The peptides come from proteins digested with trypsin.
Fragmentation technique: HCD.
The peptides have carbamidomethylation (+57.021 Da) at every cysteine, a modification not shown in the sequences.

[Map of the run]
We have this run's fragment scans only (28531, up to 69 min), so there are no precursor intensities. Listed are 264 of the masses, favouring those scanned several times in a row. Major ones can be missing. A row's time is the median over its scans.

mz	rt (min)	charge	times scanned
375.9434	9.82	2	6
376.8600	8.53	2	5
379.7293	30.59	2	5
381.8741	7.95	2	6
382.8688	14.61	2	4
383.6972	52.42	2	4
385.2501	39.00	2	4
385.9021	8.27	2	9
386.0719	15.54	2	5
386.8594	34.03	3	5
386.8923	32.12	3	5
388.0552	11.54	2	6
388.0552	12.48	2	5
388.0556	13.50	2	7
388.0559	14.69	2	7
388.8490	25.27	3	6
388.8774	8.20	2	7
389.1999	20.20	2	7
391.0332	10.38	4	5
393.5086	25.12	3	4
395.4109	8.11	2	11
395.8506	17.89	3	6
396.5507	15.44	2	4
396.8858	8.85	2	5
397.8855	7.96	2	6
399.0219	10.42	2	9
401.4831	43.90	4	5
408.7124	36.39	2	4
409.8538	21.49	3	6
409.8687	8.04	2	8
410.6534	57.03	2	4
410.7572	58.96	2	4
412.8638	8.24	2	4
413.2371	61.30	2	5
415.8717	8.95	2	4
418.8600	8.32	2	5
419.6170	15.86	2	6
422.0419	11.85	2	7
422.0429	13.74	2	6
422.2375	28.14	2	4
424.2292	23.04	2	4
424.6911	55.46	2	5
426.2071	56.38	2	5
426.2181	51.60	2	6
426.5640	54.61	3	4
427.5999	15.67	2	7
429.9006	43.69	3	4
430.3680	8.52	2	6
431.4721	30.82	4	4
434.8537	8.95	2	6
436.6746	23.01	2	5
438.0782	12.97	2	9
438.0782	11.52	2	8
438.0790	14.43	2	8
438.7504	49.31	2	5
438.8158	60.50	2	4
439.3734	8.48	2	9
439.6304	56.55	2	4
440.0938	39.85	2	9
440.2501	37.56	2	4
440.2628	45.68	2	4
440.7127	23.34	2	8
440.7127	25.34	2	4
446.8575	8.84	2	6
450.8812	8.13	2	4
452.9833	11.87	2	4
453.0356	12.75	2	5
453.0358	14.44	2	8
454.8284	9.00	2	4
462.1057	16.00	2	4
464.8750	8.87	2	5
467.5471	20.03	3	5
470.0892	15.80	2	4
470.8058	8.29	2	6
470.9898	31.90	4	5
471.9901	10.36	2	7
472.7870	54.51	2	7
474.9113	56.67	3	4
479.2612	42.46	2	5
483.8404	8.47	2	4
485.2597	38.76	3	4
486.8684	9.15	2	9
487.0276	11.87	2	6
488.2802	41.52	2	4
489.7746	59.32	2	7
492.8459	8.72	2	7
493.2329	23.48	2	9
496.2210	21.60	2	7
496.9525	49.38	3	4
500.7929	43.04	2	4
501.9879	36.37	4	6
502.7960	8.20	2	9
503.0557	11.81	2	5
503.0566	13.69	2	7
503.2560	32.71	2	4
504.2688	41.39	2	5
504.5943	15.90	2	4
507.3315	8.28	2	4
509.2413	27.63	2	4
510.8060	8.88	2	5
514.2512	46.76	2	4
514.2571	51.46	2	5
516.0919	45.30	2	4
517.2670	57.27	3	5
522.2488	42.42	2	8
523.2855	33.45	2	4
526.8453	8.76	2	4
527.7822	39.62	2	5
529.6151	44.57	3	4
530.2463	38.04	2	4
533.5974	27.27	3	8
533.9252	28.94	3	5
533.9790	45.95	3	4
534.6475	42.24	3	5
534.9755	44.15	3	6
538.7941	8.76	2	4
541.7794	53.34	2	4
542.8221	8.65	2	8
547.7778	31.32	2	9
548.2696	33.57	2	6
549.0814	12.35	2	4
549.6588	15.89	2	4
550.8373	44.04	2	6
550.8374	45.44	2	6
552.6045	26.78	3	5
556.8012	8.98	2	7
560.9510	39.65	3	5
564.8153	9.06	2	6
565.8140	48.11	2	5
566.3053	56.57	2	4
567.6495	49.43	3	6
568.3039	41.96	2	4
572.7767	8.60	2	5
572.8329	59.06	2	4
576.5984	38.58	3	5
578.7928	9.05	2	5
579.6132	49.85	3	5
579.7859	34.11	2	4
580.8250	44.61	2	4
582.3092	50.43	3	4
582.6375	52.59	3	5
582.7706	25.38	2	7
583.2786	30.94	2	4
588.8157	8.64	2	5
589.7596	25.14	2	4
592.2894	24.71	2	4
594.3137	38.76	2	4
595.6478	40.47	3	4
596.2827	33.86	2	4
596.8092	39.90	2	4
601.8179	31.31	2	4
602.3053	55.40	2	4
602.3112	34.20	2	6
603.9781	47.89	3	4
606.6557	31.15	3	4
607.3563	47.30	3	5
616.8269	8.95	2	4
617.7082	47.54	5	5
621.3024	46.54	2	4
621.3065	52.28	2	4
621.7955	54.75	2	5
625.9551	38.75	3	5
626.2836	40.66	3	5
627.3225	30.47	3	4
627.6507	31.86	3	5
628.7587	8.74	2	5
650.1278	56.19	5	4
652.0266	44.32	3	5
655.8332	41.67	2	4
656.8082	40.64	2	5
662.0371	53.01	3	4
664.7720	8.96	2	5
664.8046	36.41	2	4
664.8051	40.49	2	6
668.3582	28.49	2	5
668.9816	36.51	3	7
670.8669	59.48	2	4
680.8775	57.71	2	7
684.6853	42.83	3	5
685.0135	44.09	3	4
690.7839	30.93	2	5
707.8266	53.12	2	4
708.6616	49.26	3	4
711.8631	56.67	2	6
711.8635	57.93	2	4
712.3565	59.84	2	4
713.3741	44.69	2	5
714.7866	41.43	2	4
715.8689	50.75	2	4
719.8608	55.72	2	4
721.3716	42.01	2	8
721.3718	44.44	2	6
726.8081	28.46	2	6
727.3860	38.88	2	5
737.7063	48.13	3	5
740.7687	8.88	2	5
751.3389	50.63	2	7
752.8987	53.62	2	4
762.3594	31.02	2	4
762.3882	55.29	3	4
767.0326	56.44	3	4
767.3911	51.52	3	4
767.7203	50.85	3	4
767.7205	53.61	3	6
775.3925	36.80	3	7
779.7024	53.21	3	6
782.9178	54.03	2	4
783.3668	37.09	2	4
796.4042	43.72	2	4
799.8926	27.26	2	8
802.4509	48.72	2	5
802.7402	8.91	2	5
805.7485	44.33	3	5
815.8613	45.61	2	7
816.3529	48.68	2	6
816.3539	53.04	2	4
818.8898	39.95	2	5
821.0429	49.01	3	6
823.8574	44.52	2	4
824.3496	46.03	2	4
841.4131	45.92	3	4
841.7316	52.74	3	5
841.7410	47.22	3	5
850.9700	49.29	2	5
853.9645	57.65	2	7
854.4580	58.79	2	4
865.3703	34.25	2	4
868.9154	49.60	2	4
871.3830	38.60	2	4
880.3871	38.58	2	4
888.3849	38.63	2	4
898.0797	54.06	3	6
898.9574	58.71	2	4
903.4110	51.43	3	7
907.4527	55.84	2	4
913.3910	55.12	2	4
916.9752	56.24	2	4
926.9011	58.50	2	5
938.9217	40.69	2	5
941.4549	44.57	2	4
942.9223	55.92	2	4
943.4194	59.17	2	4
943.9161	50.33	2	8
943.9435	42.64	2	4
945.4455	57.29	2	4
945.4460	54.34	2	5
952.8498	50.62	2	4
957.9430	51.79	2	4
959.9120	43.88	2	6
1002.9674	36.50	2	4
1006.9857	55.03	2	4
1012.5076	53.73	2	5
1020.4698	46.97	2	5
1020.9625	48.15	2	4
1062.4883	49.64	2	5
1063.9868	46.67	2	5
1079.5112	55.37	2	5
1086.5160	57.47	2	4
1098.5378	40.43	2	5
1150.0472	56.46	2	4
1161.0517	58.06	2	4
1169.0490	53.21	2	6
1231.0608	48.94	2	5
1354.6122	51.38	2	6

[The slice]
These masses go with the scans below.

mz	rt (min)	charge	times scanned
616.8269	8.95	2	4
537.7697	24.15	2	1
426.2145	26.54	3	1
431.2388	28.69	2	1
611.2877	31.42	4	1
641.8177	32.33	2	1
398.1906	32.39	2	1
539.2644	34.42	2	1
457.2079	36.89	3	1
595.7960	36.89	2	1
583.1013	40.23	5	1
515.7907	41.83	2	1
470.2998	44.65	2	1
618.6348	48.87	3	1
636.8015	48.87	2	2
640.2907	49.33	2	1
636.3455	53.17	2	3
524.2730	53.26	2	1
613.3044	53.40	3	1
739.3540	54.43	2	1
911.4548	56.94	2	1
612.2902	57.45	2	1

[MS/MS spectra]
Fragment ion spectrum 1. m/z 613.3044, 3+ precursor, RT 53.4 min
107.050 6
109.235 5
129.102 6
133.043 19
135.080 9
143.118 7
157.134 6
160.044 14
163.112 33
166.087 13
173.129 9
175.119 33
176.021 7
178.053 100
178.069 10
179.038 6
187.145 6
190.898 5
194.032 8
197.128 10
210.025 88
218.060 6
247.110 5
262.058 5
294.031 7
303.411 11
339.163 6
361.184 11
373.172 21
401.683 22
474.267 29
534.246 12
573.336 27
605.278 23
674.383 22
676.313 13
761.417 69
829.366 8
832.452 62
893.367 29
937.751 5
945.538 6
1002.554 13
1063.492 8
Ions assigned: y1 +R at 175.119, y3 +AD at 361.184, y4 +L at 474.267, y5 +V at 573.336, y6 +T at 674.383, y7 +S at 761.417, y8 +A at 832.452, y9 +L at 945.538, y10 +G at 1002.554, b2 +VM[Oxidation] at 247.110, b5 +GMV at 534.246, b6 +A at 605.278, b7 +A at 676.313, b9 +CG at 893.367, b9-CH4SO at 829.366, CG internal at 218.060, imm C(cam) at 133.043
Call: VM[Oxidation]GMVAACGLASTVLADR
Confidence in the match: high, 90%
Competing matches: VMGM[Oxidation]VAACGLASTVLADR (very low, 10%)
Positional isomers that this scan does not fully resolve.

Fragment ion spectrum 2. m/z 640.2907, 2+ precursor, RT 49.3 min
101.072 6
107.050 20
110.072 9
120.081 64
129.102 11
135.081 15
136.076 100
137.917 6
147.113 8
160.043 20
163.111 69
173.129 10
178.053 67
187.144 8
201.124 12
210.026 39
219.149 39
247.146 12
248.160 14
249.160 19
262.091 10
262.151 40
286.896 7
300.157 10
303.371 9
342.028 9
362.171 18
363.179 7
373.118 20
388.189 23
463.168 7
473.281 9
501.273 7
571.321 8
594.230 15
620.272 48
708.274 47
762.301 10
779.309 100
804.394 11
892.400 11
Ions assigned: y2 +SR at 262.151, y5 +CGD at 594.230, y6 +N at 708.274, y7 +A at 779.309, y8 +I at 892.400, b3 +[Gln->pyro-Glu]-QIY at 388.189, b4 +I at 501.273, imm Q at 101.072, imm Y at 136.076
Call: [Gln->pyro-Glu]-QIYIANCGDSR
Confidence in the match: very high, 99%

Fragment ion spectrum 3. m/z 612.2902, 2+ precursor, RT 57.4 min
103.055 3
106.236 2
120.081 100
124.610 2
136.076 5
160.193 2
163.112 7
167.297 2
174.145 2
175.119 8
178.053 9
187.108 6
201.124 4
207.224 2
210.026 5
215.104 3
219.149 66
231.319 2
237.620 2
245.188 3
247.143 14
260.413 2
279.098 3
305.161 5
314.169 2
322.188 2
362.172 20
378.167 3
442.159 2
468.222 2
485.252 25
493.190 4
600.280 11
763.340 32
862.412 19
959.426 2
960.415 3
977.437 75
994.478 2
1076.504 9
Ions assigned: y1 +R at 175.119, y2 +F at 322.188, y3 +Y at 485.252, y4 +D at 600.280, y5 +Y at 763.340, y6 +V at 862.412, y7 +D at 977.437, y8 +V at 1076.504, b2 +FV at 247.143, b3 +D at 362.172, y2-NH3 at 305.161, y3-NH3 at 468.222, y7-H2O at 959.426, y7-NH3 at 960.415, a2 at 219.149, VD-CO internal at 187.108, VD internal at 215.104, YD internal at 279.098, VDV internal at 314.169, DVY internal at 378.167, YDY internal at 442.159, DVYD internal at 493.190, imm F at 120.081, imm Y at 136.076
Call: FVDVYDYFR
Confidence in the match: very high, 99%

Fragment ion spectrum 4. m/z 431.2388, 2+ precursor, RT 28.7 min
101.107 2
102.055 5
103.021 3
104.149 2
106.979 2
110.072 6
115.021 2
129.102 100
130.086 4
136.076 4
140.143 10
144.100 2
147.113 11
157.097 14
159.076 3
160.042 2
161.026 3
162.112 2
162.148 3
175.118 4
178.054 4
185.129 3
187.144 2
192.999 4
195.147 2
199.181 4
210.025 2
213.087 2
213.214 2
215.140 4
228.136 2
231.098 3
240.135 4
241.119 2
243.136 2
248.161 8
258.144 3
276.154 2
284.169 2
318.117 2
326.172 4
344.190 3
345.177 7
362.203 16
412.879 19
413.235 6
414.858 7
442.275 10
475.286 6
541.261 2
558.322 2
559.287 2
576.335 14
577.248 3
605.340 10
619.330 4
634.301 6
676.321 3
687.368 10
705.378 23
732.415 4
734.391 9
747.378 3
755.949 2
Ions assigned: y1 +K at 147.113, y2 +T at 248.161, y3 +N at 362.203, y4 +I at 475.286, y5 +T at 576.335, y6 +E at 705.378, b2 +GV at 157.097, y1-NH3 at 130.086, y3-H2O at 344.190, y3-NH3 at 345.177, y5-H2O at 558.322, y6-H2O at 687.368, a2 at 129.102, a3 at 258.144, TI-CO internal at 187.144, ET-H2O internal at 213.087, TI internal at 215.140, IN internal at 228.136, ET internal at 231.098, imm K at 101.107, imm E at 102.055
Call: GVETINTK
Confidence in the match: high, 95%

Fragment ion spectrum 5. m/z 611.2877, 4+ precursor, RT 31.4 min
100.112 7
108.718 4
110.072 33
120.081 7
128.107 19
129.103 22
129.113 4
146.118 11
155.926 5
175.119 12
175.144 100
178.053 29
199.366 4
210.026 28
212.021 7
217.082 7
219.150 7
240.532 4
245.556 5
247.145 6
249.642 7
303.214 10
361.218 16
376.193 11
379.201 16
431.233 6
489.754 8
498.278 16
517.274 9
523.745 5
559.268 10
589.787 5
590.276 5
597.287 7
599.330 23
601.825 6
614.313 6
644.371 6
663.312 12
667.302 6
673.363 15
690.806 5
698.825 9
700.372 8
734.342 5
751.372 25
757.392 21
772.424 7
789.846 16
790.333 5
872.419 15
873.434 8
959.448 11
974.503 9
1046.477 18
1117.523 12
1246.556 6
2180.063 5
Ions assigned: y1 +R at 175.119, y3 +SV at 361.218, y4 +H at 498.278, y4^2 at 249.642, y5 +T at 599.330, y6 +T at 700.372, y7 +G at 757.392, y7^2 at 379.201, y8 +D at 872.419, y9 +S at 959.448, y10 +S at 1046.477, y10^2 at 523.745, y11 +A at 1117.523, y11^2 at 559.268, y12 +E at 1246.556, y13^2 +S at 667.302, y16^2 +GGM at 789.846, b5 at 614.313, b6 +H at 751.372, b6^2 at 376.193, b9^2 +LGG at 489.754, b12^2 +MSE at 663.312, b13^2 +A at 698.825, b5-NH3 at 597.287, b6-NH3 at 734.342, b11-H2O^2 at 589.787, b11-NH3^2 at 590.276, SE internal at 217.082, imm H at 110.072, imm R at 129.113
Call: KENLEHLGGMSEASSDGTTHSVR
Confidence in the match: very high, 99%

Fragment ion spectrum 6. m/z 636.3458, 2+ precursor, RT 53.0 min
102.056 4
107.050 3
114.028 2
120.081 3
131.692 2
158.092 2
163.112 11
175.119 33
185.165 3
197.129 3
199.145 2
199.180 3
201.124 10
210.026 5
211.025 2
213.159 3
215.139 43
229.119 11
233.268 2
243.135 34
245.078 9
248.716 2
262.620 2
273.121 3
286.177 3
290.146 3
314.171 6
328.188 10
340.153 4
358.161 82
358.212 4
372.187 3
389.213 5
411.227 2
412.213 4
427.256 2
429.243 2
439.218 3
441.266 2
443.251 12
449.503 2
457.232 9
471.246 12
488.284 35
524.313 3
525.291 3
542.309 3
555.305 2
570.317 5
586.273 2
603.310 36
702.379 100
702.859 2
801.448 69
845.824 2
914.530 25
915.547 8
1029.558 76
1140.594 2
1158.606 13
Ions assigned: y1 +R at 175.119, y2 +D at 290.146, y3 +V at 389.213, y4 +V at 488.284, y5 +D at 603.310, y6 +V at 702.379, y7 +V at 801.448, y8 +L at 914.530, y9 +D at 1029.558, y10 +E at 1158.606, b2 +LE at 243.135, b3 +D at 358.161, b4 +L at 471.246, b5 +V at 570.317, y1-NH3 at 158.092, y2-NH3 at 273.121, y3-NH3 at 372.187, y10-H2O at 1140.594, b3-H2O at 340.153, a2 at 215.139, a4 at 443.251, LV-CO internal at 185.165, VV internal at 199.145, DL-CO internal at 201.124, LV internal at 213.159, DL internal at 229.119, ED internal at 245.078, VVD internal at 314.171, DLV internal at 328.188, DLVV internal at 427.256, EDLV internal at 457.232, imm E at 102.056
Call: LEDLVVDVVDR
Confidence in the match: very high, 99%

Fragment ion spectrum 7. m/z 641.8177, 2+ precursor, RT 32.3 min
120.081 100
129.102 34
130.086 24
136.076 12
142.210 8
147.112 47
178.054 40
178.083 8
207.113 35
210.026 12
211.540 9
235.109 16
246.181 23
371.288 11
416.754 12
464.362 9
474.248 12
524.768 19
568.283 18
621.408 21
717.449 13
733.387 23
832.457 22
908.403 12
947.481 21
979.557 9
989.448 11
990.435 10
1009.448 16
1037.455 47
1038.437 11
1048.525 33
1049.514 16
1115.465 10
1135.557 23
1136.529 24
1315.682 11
Ions assigned: y1 +K at 147.112, y2 +V at 246.181, y6 at 733.387, y7 +V at 832.457, y8 +D at 947.481, y8^2 at 474.248, y9 +T at 1048.525, y9^2 at 524.768, y10 +S at 1135.557, y10^2 at 568.283, b2 +FS at 235.109, b8 at 908.403, b9 +E at 1037.455, b10 +V at 1136.529, y1-H2O at 129.102, y1-NH3 at 130.086, a2 at 207.113, imm F at 120.081
Call: FSTDVSRDEVK
Confidence in the match: very high, 99%

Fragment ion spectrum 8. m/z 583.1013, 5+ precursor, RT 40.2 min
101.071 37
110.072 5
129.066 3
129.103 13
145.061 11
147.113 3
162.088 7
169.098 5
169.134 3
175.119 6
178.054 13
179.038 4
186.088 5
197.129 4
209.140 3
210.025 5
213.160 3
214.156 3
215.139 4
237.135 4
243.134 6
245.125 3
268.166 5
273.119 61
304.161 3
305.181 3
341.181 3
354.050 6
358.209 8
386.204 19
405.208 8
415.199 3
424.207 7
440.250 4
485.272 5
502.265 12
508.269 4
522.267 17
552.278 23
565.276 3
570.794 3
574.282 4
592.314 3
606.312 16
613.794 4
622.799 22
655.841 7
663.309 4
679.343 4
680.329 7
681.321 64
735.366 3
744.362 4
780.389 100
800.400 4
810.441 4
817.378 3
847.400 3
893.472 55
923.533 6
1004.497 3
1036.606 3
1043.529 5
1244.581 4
Ions assigned: y1 +K at 147.113, y3 +AS at 305.181, y6 +PYD at 680.329, y7 +H at 817.378, y10^2 +SKD at 574.282, y11 +P at 1244.581, y11^2 at 622.799, y12^2 +I at 679.343, y14^2 +LE at 800.400, b2 +HV at 237.135, b5 +IDS at 552.278, b8 +HSA at 847.400, b8^2 at 424.207, b10 +PV at 1043.529, b10^2 at 522.267, b11^2 +P at 570.794, b12^2 +A at 606.312, b13^2 +V at 655.841, y1-H2O at 129.103, y6-NH3 at 663.309, y10-H2O^2 at 565.276, y11-H2O^2 at 613.794, b8-H2O^2 at 415.199, a2 at 209.140, APV internal at 268.166, imm H at 110.072
Call: HVIDSHSAPVPAVLEIPSKDHPYDASK isolated at M+2
Confidence in the match: very high, 99%

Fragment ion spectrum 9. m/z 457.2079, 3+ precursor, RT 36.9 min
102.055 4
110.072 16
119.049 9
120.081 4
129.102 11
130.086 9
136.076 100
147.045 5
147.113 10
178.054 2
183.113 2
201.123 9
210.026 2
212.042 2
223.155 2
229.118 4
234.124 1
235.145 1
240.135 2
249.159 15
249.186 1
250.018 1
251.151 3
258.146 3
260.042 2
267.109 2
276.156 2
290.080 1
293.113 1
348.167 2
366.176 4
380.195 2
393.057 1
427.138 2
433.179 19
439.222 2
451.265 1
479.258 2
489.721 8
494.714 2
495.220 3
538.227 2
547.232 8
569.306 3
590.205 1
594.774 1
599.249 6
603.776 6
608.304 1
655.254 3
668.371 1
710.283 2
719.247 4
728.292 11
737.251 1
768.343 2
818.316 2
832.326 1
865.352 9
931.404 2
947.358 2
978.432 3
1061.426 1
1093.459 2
Ions assigned: y1 +K at 147.113, y2 +E at 276.156, y3 +Y at 439.222, y4 +C at 599.249, y5 +E at 728.292, y6 +H at 865.352, y6^2 at 433.179, y7 +L at 978.432, y7^2 at 489.721, y8 +D at 1093.459, y8^2 at 547.232, y9^2 +L at 603.776, b7 at 931.404, y1-H2O at 129.102, y1-NH3 at 130.086, y2-H2O at 258.146, y5-H2O at 710.283, y8-H2O^2 at 538.227, y9-H2O^2 at 594.774, a2 at 249.159, LD-CO internal at 201.123, LH-CO internal at 223.155, LD internal at 229.118, LH internal at 251.151, HE internal at 267.109, EC internal at 290.080, YE internal at 293.113, DLH internal at 366.176, LHE internal at 380.195, HEC internal at 427.138, LDLH internal at 479.258, DLHE internal at 495.220, HECY internal at 590.205, imm E at 102.055, imm H at 110.072, imm Y at 136.076
Call: YLDLHECYEK
Confidence in the match: very high, 99%

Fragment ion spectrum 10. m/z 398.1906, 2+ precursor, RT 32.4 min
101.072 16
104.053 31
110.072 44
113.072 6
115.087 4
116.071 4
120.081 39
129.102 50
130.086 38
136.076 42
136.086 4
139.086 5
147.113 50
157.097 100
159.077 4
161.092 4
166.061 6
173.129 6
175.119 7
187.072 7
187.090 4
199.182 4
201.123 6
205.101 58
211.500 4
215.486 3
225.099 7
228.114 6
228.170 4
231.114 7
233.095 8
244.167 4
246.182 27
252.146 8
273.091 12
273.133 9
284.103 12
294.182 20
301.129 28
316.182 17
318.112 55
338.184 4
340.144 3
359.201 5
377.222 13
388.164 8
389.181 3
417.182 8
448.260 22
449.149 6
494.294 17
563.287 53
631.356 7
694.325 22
Ions assigned: y1 +K at 147.113, y2 +V at 246.182, y3 +M at 377.222, y4 +A at 448.260, y5 +D at 563.287, y6 +M at 694.325, b2 +TM at 233.095, y1-H2O at 129.102, y1-NH3 at 130.086, y2-H2O at 228.170, a2 at 205.101, parent-H2O^2 at 389.181, MDA internal at 318.112, DAMV internal at 417.182, imm M at 104.053
Call: TMDAMVK
Confidence in the match: very high, 99%

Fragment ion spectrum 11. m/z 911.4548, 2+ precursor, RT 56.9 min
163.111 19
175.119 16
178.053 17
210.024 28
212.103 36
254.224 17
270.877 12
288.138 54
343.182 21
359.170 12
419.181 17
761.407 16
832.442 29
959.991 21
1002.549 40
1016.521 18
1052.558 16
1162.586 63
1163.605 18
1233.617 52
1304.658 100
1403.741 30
Against scan 1, the neutral mass is about 16.00 Da lighter. Recurring here: scan 1's y1, y7, y8 and y10.
Ions assigned: y1 +R at 175.119, y7 at 761.407, y8 +A at 832.442, y10 +GL at 1002.549, y11 +C at 1162.586, y12 +A at 1233.617, y13 +A at 1304.658, y14 +V at 1403.741, b3 +VMG at 288.138, b4 +M at 419.181
Call: VMGMVAACGLASTVLADR
Confidence in the match: very high, 99%

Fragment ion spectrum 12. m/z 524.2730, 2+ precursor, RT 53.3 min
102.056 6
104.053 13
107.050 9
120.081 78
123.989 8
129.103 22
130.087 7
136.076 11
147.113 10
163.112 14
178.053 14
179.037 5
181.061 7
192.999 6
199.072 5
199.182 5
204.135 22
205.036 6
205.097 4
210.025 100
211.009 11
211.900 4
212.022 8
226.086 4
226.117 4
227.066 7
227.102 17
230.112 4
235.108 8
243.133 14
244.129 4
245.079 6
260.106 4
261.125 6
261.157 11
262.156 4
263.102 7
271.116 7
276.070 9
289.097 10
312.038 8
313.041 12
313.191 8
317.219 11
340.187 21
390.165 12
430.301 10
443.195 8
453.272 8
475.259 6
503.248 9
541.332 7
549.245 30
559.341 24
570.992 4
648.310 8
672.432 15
Ions assigned: y1 +K at 147.113, y2 +G at 204.135, y3 +L at 317.219, y4 +L at 430.301, y5 +E at 559.341, y6 +I at 672.432, b2 +ED at 245.079, y1-H2O at 129.103, y1-NH3 at 130.087, y5-H2O at 541.332, b2-H2O at 227.066, a1 at 102.056, imm M at 104.053
Call: EDMIELLGK
Confidence in the match: very high, 99%

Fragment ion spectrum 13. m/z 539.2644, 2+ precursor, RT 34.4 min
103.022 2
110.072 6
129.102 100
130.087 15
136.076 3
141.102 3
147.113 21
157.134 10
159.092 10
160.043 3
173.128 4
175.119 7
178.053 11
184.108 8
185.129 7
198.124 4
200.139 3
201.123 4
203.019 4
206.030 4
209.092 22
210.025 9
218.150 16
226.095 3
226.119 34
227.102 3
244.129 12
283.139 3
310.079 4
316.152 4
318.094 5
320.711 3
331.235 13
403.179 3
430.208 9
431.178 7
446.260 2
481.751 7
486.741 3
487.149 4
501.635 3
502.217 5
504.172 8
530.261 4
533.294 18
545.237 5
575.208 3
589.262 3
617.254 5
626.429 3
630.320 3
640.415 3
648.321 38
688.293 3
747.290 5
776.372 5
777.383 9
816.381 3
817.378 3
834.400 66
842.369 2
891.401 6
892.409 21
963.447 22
Ions assigned: y1 +K at 147.113, y2 +A at 218.150, y3 +L at 331.235, y4 +D at 446.260, y5 +S at 533.294, y6 +D at 648.321, y7 +W at 834.400, y8^2 +K at 481.751, b2 +DK at 244.129, b3 +W at 430.208, b4 +D at 545.237, b6 +SD at 747.290, y1-H2O at 129.102, y1-NH3 at 130.087, y2-H2O at 200.139, y2-NH3 at 201.123, y6-NH3^2 at 316.152, y7-NH3 at 817.378, b2-H2O at 226.119, b2-NH3 at 227.102, b7-H2O at 842.369, parent-H2O^2 at 530.261, LA-CO internal at 157.134, LA internal at 185.129, DSD internal at 318.094, DSDL internal at 431.178, WDSD internal at 504.172, imm W at 159.092
Call: DKWDSDLAK
Confidence in the match: very high, 99%

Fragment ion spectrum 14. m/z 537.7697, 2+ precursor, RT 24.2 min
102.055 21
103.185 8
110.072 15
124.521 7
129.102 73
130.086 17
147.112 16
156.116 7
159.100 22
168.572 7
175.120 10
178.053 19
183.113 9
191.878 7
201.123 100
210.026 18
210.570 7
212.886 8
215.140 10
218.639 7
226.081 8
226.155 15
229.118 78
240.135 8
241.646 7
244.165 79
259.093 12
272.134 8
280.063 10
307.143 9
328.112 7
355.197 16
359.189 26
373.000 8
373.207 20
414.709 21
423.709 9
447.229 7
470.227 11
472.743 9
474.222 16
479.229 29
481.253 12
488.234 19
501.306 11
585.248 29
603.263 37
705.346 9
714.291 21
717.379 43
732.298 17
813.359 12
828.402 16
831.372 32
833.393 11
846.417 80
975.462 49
Ions assigned: y1 +K at 147.112, y2 +P at 244.165, y3 +E at 373.207, y4 +K at 501.306, y6 +SE at 717.379, y6^2 at 359.189, y7 +E at 846.417, y7^2 at 423.709, y8 +E at 975.462, y8^2 at 488.234, b2 +VE at 229.118, b7 at 831.372, y1-H2O at 129.102, y1-NH3 at 130.086, y2-H2O at 226.155, y3-H2O at 355.197, y7-H2O at 828.402, y7-H2O^2 at 414.709, y8-H2O^2 at 479.229, b7-H2O at 813.359, a2 at 201.123, EE internal at 259.093, ESEK internal at 474.222, imm E at 102.055
Call: VEESEKEPK
Confidence in the match: very high, 99%

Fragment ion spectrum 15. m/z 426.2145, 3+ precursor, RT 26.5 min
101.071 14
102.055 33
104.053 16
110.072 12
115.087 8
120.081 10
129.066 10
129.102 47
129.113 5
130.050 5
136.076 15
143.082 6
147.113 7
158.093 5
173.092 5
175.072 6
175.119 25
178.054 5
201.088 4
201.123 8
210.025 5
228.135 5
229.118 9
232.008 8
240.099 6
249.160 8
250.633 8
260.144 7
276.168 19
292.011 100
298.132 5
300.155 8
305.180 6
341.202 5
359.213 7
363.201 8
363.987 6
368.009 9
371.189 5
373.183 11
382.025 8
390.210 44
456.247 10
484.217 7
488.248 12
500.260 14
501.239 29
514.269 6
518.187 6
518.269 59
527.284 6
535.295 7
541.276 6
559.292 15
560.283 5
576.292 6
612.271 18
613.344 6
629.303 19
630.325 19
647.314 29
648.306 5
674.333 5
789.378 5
Ions assigned: y1 +R at 175.119, y2 +T at 276.168, y3 +N at 390.210, y4 +Q at 518.269, y5 +E at 647.314, y7 +AA at 789.378, b2 +MK at 260.144, b3 +V at 359.213, b4 +E at 488.248, b5 +A at 559.292, b6 +A at 630.325, b9^2 +EQN at 501.239, y1-NH3 at 158.093, y3-NH3 at 373.183, y4-H2O at 500.260, y4-H2O^2 at 250.633, y5-H2O at 629.303, b3-H2O at 341.202, b5-H2O at 541.276, b7-H2O^2 at 371.189, AA-CO internal at 115.087, AA internal at 143.082, EA-CO internal at 173.092, EA internal at 201.088, VE-CO internal at 201.123, VE internal at 229.118, VEA internal at 300.155, imm Q at 101.071, imm E at 102.055, imm M at 104.053, imm R at 129.113
Call: MKVEAAEQNTR
Confidence in the match: very high, 99%

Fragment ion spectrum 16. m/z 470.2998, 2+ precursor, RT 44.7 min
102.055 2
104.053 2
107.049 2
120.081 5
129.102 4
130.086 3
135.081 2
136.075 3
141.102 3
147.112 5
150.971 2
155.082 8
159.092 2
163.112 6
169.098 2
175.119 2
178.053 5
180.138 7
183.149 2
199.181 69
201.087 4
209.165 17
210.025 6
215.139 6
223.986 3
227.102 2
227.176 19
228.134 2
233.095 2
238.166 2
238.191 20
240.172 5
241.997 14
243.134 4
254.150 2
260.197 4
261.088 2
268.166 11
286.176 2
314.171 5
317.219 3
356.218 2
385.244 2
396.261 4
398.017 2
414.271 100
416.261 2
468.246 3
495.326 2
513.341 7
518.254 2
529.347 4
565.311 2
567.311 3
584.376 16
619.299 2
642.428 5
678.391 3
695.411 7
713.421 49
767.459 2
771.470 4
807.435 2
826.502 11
Ions assigned: y1 +K at 147.112, y2 +I at 260.197, y3 +G at 317.219, y4 +P at 414.271, y5 +V at 513.341, y6 +A at 584.376, y7 +E at 713.421, y8 +L at 826.502, b2 +LL at 227.176, b3 +E at 356.218, y1-H2O at 129.102, y1-NH3 at 130.086, y4-H2O at 396.261, y7-H2O at 695.411, b2-H2O at 209.165, a2 at 199.181, PG internal at 155.082, EA internal at 201.087, LE-CO internal at 215.139, LE internal at 243.134, VPG internal at 254.150, AVP internal at 268.166, LEA internal at 314.171, imm E at 102.055
Call: LLEAVPGIK
Confidence in the match: high, 90%

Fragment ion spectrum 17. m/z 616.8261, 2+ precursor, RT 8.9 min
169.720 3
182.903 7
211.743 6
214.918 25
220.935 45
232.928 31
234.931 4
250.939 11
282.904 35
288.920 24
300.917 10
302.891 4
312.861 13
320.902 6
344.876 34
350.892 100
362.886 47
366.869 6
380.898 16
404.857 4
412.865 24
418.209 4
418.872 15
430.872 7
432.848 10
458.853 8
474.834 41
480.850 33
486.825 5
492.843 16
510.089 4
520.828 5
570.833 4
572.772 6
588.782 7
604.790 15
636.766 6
Ions assigned: nothing assigned
Call: none found

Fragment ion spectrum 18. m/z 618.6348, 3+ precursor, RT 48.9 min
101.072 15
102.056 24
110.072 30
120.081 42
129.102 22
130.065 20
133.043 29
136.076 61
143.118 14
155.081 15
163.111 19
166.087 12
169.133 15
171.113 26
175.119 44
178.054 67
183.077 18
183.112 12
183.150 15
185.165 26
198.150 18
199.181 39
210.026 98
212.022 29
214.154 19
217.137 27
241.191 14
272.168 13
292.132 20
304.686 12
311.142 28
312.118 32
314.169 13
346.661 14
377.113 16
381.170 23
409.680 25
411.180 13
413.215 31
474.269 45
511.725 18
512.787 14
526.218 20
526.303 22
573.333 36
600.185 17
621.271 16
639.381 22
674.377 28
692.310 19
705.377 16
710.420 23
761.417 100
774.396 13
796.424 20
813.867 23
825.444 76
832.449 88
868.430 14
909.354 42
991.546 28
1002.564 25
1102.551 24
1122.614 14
Relative to scan 1, this peptide measures about 15.99 Da heavier. Shared peaks include that scan's y1, y4, y5, y6, y7, y8 and y10. Moved by the same mass: that scan's b6 to 621.271, b7 to 692.310, b9 to 909.354.
Ions assigned: y1 +R at 175.119, y4 +LAD at 474.269, y5 +V at 573.333, y6 +T at 674.377, y7 +S at 761.417, y8 +A at 832.449, y10 +GL at 1002.564, b6 at 621.271, b7 +A at 692.310, b9 +CG at 909.354, b2-CH4SO at 183.112, imm C(cam) at 133.043
Call: VM[Oxidation]GM[Oxidation]VAACGLASTVLADR
Confidence in the match: very high, 99%

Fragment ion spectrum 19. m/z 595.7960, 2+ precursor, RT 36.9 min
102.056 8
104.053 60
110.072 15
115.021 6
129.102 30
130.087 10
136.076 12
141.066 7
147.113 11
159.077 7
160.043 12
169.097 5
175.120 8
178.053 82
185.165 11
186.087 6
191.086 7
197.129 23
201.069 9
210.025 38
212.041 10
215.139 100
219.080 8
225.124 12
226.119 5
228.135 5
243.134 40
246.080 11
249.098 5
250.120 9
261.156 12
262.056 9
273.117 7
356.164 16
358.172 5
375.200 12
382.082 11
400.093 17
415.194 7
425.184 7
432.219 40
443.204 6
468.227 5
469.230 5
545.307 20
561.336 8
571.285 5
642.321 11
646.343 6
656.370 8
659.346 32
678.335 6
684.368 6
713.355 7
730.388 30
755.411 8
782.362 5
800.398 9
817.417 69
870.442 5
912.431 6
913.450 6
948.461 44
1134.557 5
Ions assigned: y1 +K at 147.113, y2 +N at 261.156, y3 +N at 375.200, y4 +G at 432.219, y5 +L at 545.307, y6 +N at 659.346, y7 +A at 730.388, y8 +S at 817.417, y9 +M at 948.461, b2 +EL at 243.134, y1-H2O at 129.102, y1-NH3 at 130.087, y3-NH3 at 358.172, y4-NH3 at 415.194, y6-NH3 at 642.321, y7-NH3 at 713.355, y8-NH3 at 800.398, b2-H2O at 225.124, b3-H2O at 356.164, b4-H2O at 443.204, b9-H2O at 912.431, a1 at 102.056, a2 at 215.139, SA-H2O internal at 141.066, SA internal at 159.077, AN internal at 186.087, MS-CO internal at 191.086, MS-H2O internal at 201.069, MS internal at 219.080, NL internal at 228.135, imm M at 104.053
Call: ELMSANLGNNK
Confidence in the match: very high, 99%

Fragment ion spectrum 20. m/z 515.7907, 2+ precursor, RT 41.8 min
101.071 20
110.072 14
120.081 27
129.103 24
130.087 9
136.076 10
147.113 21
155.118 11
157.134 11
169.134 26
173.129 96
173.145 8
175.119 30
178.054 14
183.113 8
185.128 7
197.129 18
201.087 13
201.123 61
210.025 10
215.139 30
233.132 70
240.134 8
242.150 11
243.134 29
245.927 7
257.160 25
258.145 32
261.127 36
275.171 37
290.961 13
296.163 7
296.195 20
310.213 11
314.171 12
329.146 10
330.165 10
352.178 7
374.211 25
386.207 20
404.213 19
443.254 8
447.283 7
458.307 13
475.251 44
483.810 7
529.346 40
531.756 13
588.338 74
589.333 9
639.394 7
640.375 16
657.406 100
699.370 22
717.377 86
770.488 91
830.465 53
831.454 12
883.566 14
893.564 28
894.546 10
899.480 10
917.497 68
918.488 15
Ions assigned: y1 +K at 147.113, y2 +Q at 275.171, y3 +E at 404.213, y4 +A at 475.251, y5 +L at 588.338, y6 +E at 717.377, y7 +I at 830.465, y8 +S at 917.497, b2 +LS at 201.123, b4 +IE at 443.254, y1-H2O at 129.103, y1-NH3 at 130.087, y2-H2O at 257.160, y2-NH3 at 258.145, y3-H2O at 386.207, y6-H2O at 699.370, y8-H2O at 899.480, b2-H2O at 183.113, b3-H2O at 296.195, a2 at 173.129, LA-CO internal at 157.134, LA internal at 185.128, AE internal at 201.087, IE-CO internal at 215.139, IE internal at 243.134, ELA-H2O internal at 296.163, ELA internal at 314.171, AEQ internal at 329.146, SIE internal at 330.165, imm Q at 101.071
Call: LSIELAEQK
Confidence in the match: very high, 99%

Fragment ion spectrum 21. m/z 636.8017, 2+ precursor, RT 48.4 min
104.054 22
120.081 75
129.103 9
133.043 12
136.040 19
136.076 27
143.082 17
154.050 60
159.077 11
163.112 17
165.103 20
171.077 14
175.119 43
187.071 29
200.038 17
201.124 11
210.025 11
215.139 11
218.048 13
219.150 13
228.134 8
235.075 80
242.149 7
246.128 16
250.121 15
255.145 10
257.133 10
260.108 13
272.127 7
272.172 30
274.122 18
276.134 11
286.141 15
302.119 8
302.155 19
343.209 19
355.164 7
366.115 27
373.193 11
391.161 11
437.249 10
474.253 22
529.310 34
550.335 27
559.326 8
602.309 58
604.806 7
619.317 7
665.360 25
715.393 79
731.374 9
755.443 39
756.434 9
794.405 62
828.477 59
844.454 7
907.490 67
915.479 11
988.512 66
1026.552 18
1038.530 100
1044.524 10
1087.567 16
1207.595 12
Ions assigned: y1 +R at 175.119, y3 +YV at 437.249, y4 +L at 550.335, y5 +D at 665.360, y6 +E at 794.405, y7 +L at 907.490, y8 +M at 1038.530, b2 +SM[Oxidation] at 235.075, b3 +M at 366.115, b2-CH4SO at 171.077, b3-CH4SO at 302.119, parent-CH4SO^2 at 604.806, imm M at 104.054, imm Y at 136.076
Call: SM[Oxidation]MLEDLYVR
Confidence in the match: very high, 99%

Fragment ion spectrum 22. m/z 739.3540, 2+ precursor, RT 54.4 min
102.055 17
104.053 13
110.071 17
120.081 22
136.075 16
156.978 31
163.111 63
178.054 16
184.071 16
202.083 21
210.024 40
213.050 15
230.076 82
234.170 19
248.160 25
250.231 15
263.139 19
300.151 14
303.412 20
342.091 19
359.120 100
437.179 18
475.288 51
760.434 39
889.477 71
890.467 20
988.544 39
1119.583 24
Ions assigned: y2 +TK at 248.160, y4 +NL at 475.288, y6 +WV at 760.434, y7 +E at 889.477, y8 +V at 988.544, y9 +M at 1119.583, b2 +ND at 230.076, b3 +E at 359.120, b2-NH3 at 213.050, b3-NH3 at 342.091, a2 at 202.083, imm E at 102.055, imm M at 104.053
Call: NDEMVEWVNLTK
Confidence in the match: very high, 99%

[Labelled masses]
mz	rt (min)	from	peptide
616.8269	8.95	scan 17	not assigned
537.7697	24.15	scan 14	VEESEKEPK
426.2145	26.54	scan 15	MKVEAAEQNTR
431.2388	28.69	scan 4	GVETINTK
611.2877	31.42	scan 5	KENLEHLGGMSEASSDGTTHSVR
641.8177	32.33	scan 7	FSTDVSRDEVK
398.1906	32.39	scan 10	TMDAMVK
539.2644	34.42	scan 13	DKWDSDLAK
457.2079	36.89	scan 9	YLDLHECYEK
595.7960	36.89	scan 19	ELMSANLGNNK
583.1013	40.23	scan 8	HVIDSHSAPVPAVLEIPSKDHPYDASK isolated at M+2
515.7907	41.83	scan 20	LSIELAEQK
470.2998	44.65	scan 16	LLEAVPGIK
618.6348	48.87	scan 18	VM[Oxidation]GM[Oxidation]VAACGLASTVLADR
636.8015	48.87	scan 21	SM[Oxidation]MLEDLYVR
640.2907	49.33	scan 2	[Gln->pyro-Glu]-QIYIANCGDSR
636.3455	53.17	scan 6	LEDLVVDVVDR
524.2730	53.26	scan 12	EDMIELLGK
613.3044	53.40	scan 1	VM[Oxidation]GMVAACGLASTVLADR (site uncertain)
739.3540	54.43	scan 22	NDEMVEWVNLTK
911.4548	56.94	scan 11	VMGMVAACGLASTVLADR
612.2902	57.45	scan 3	FVDVYDYFR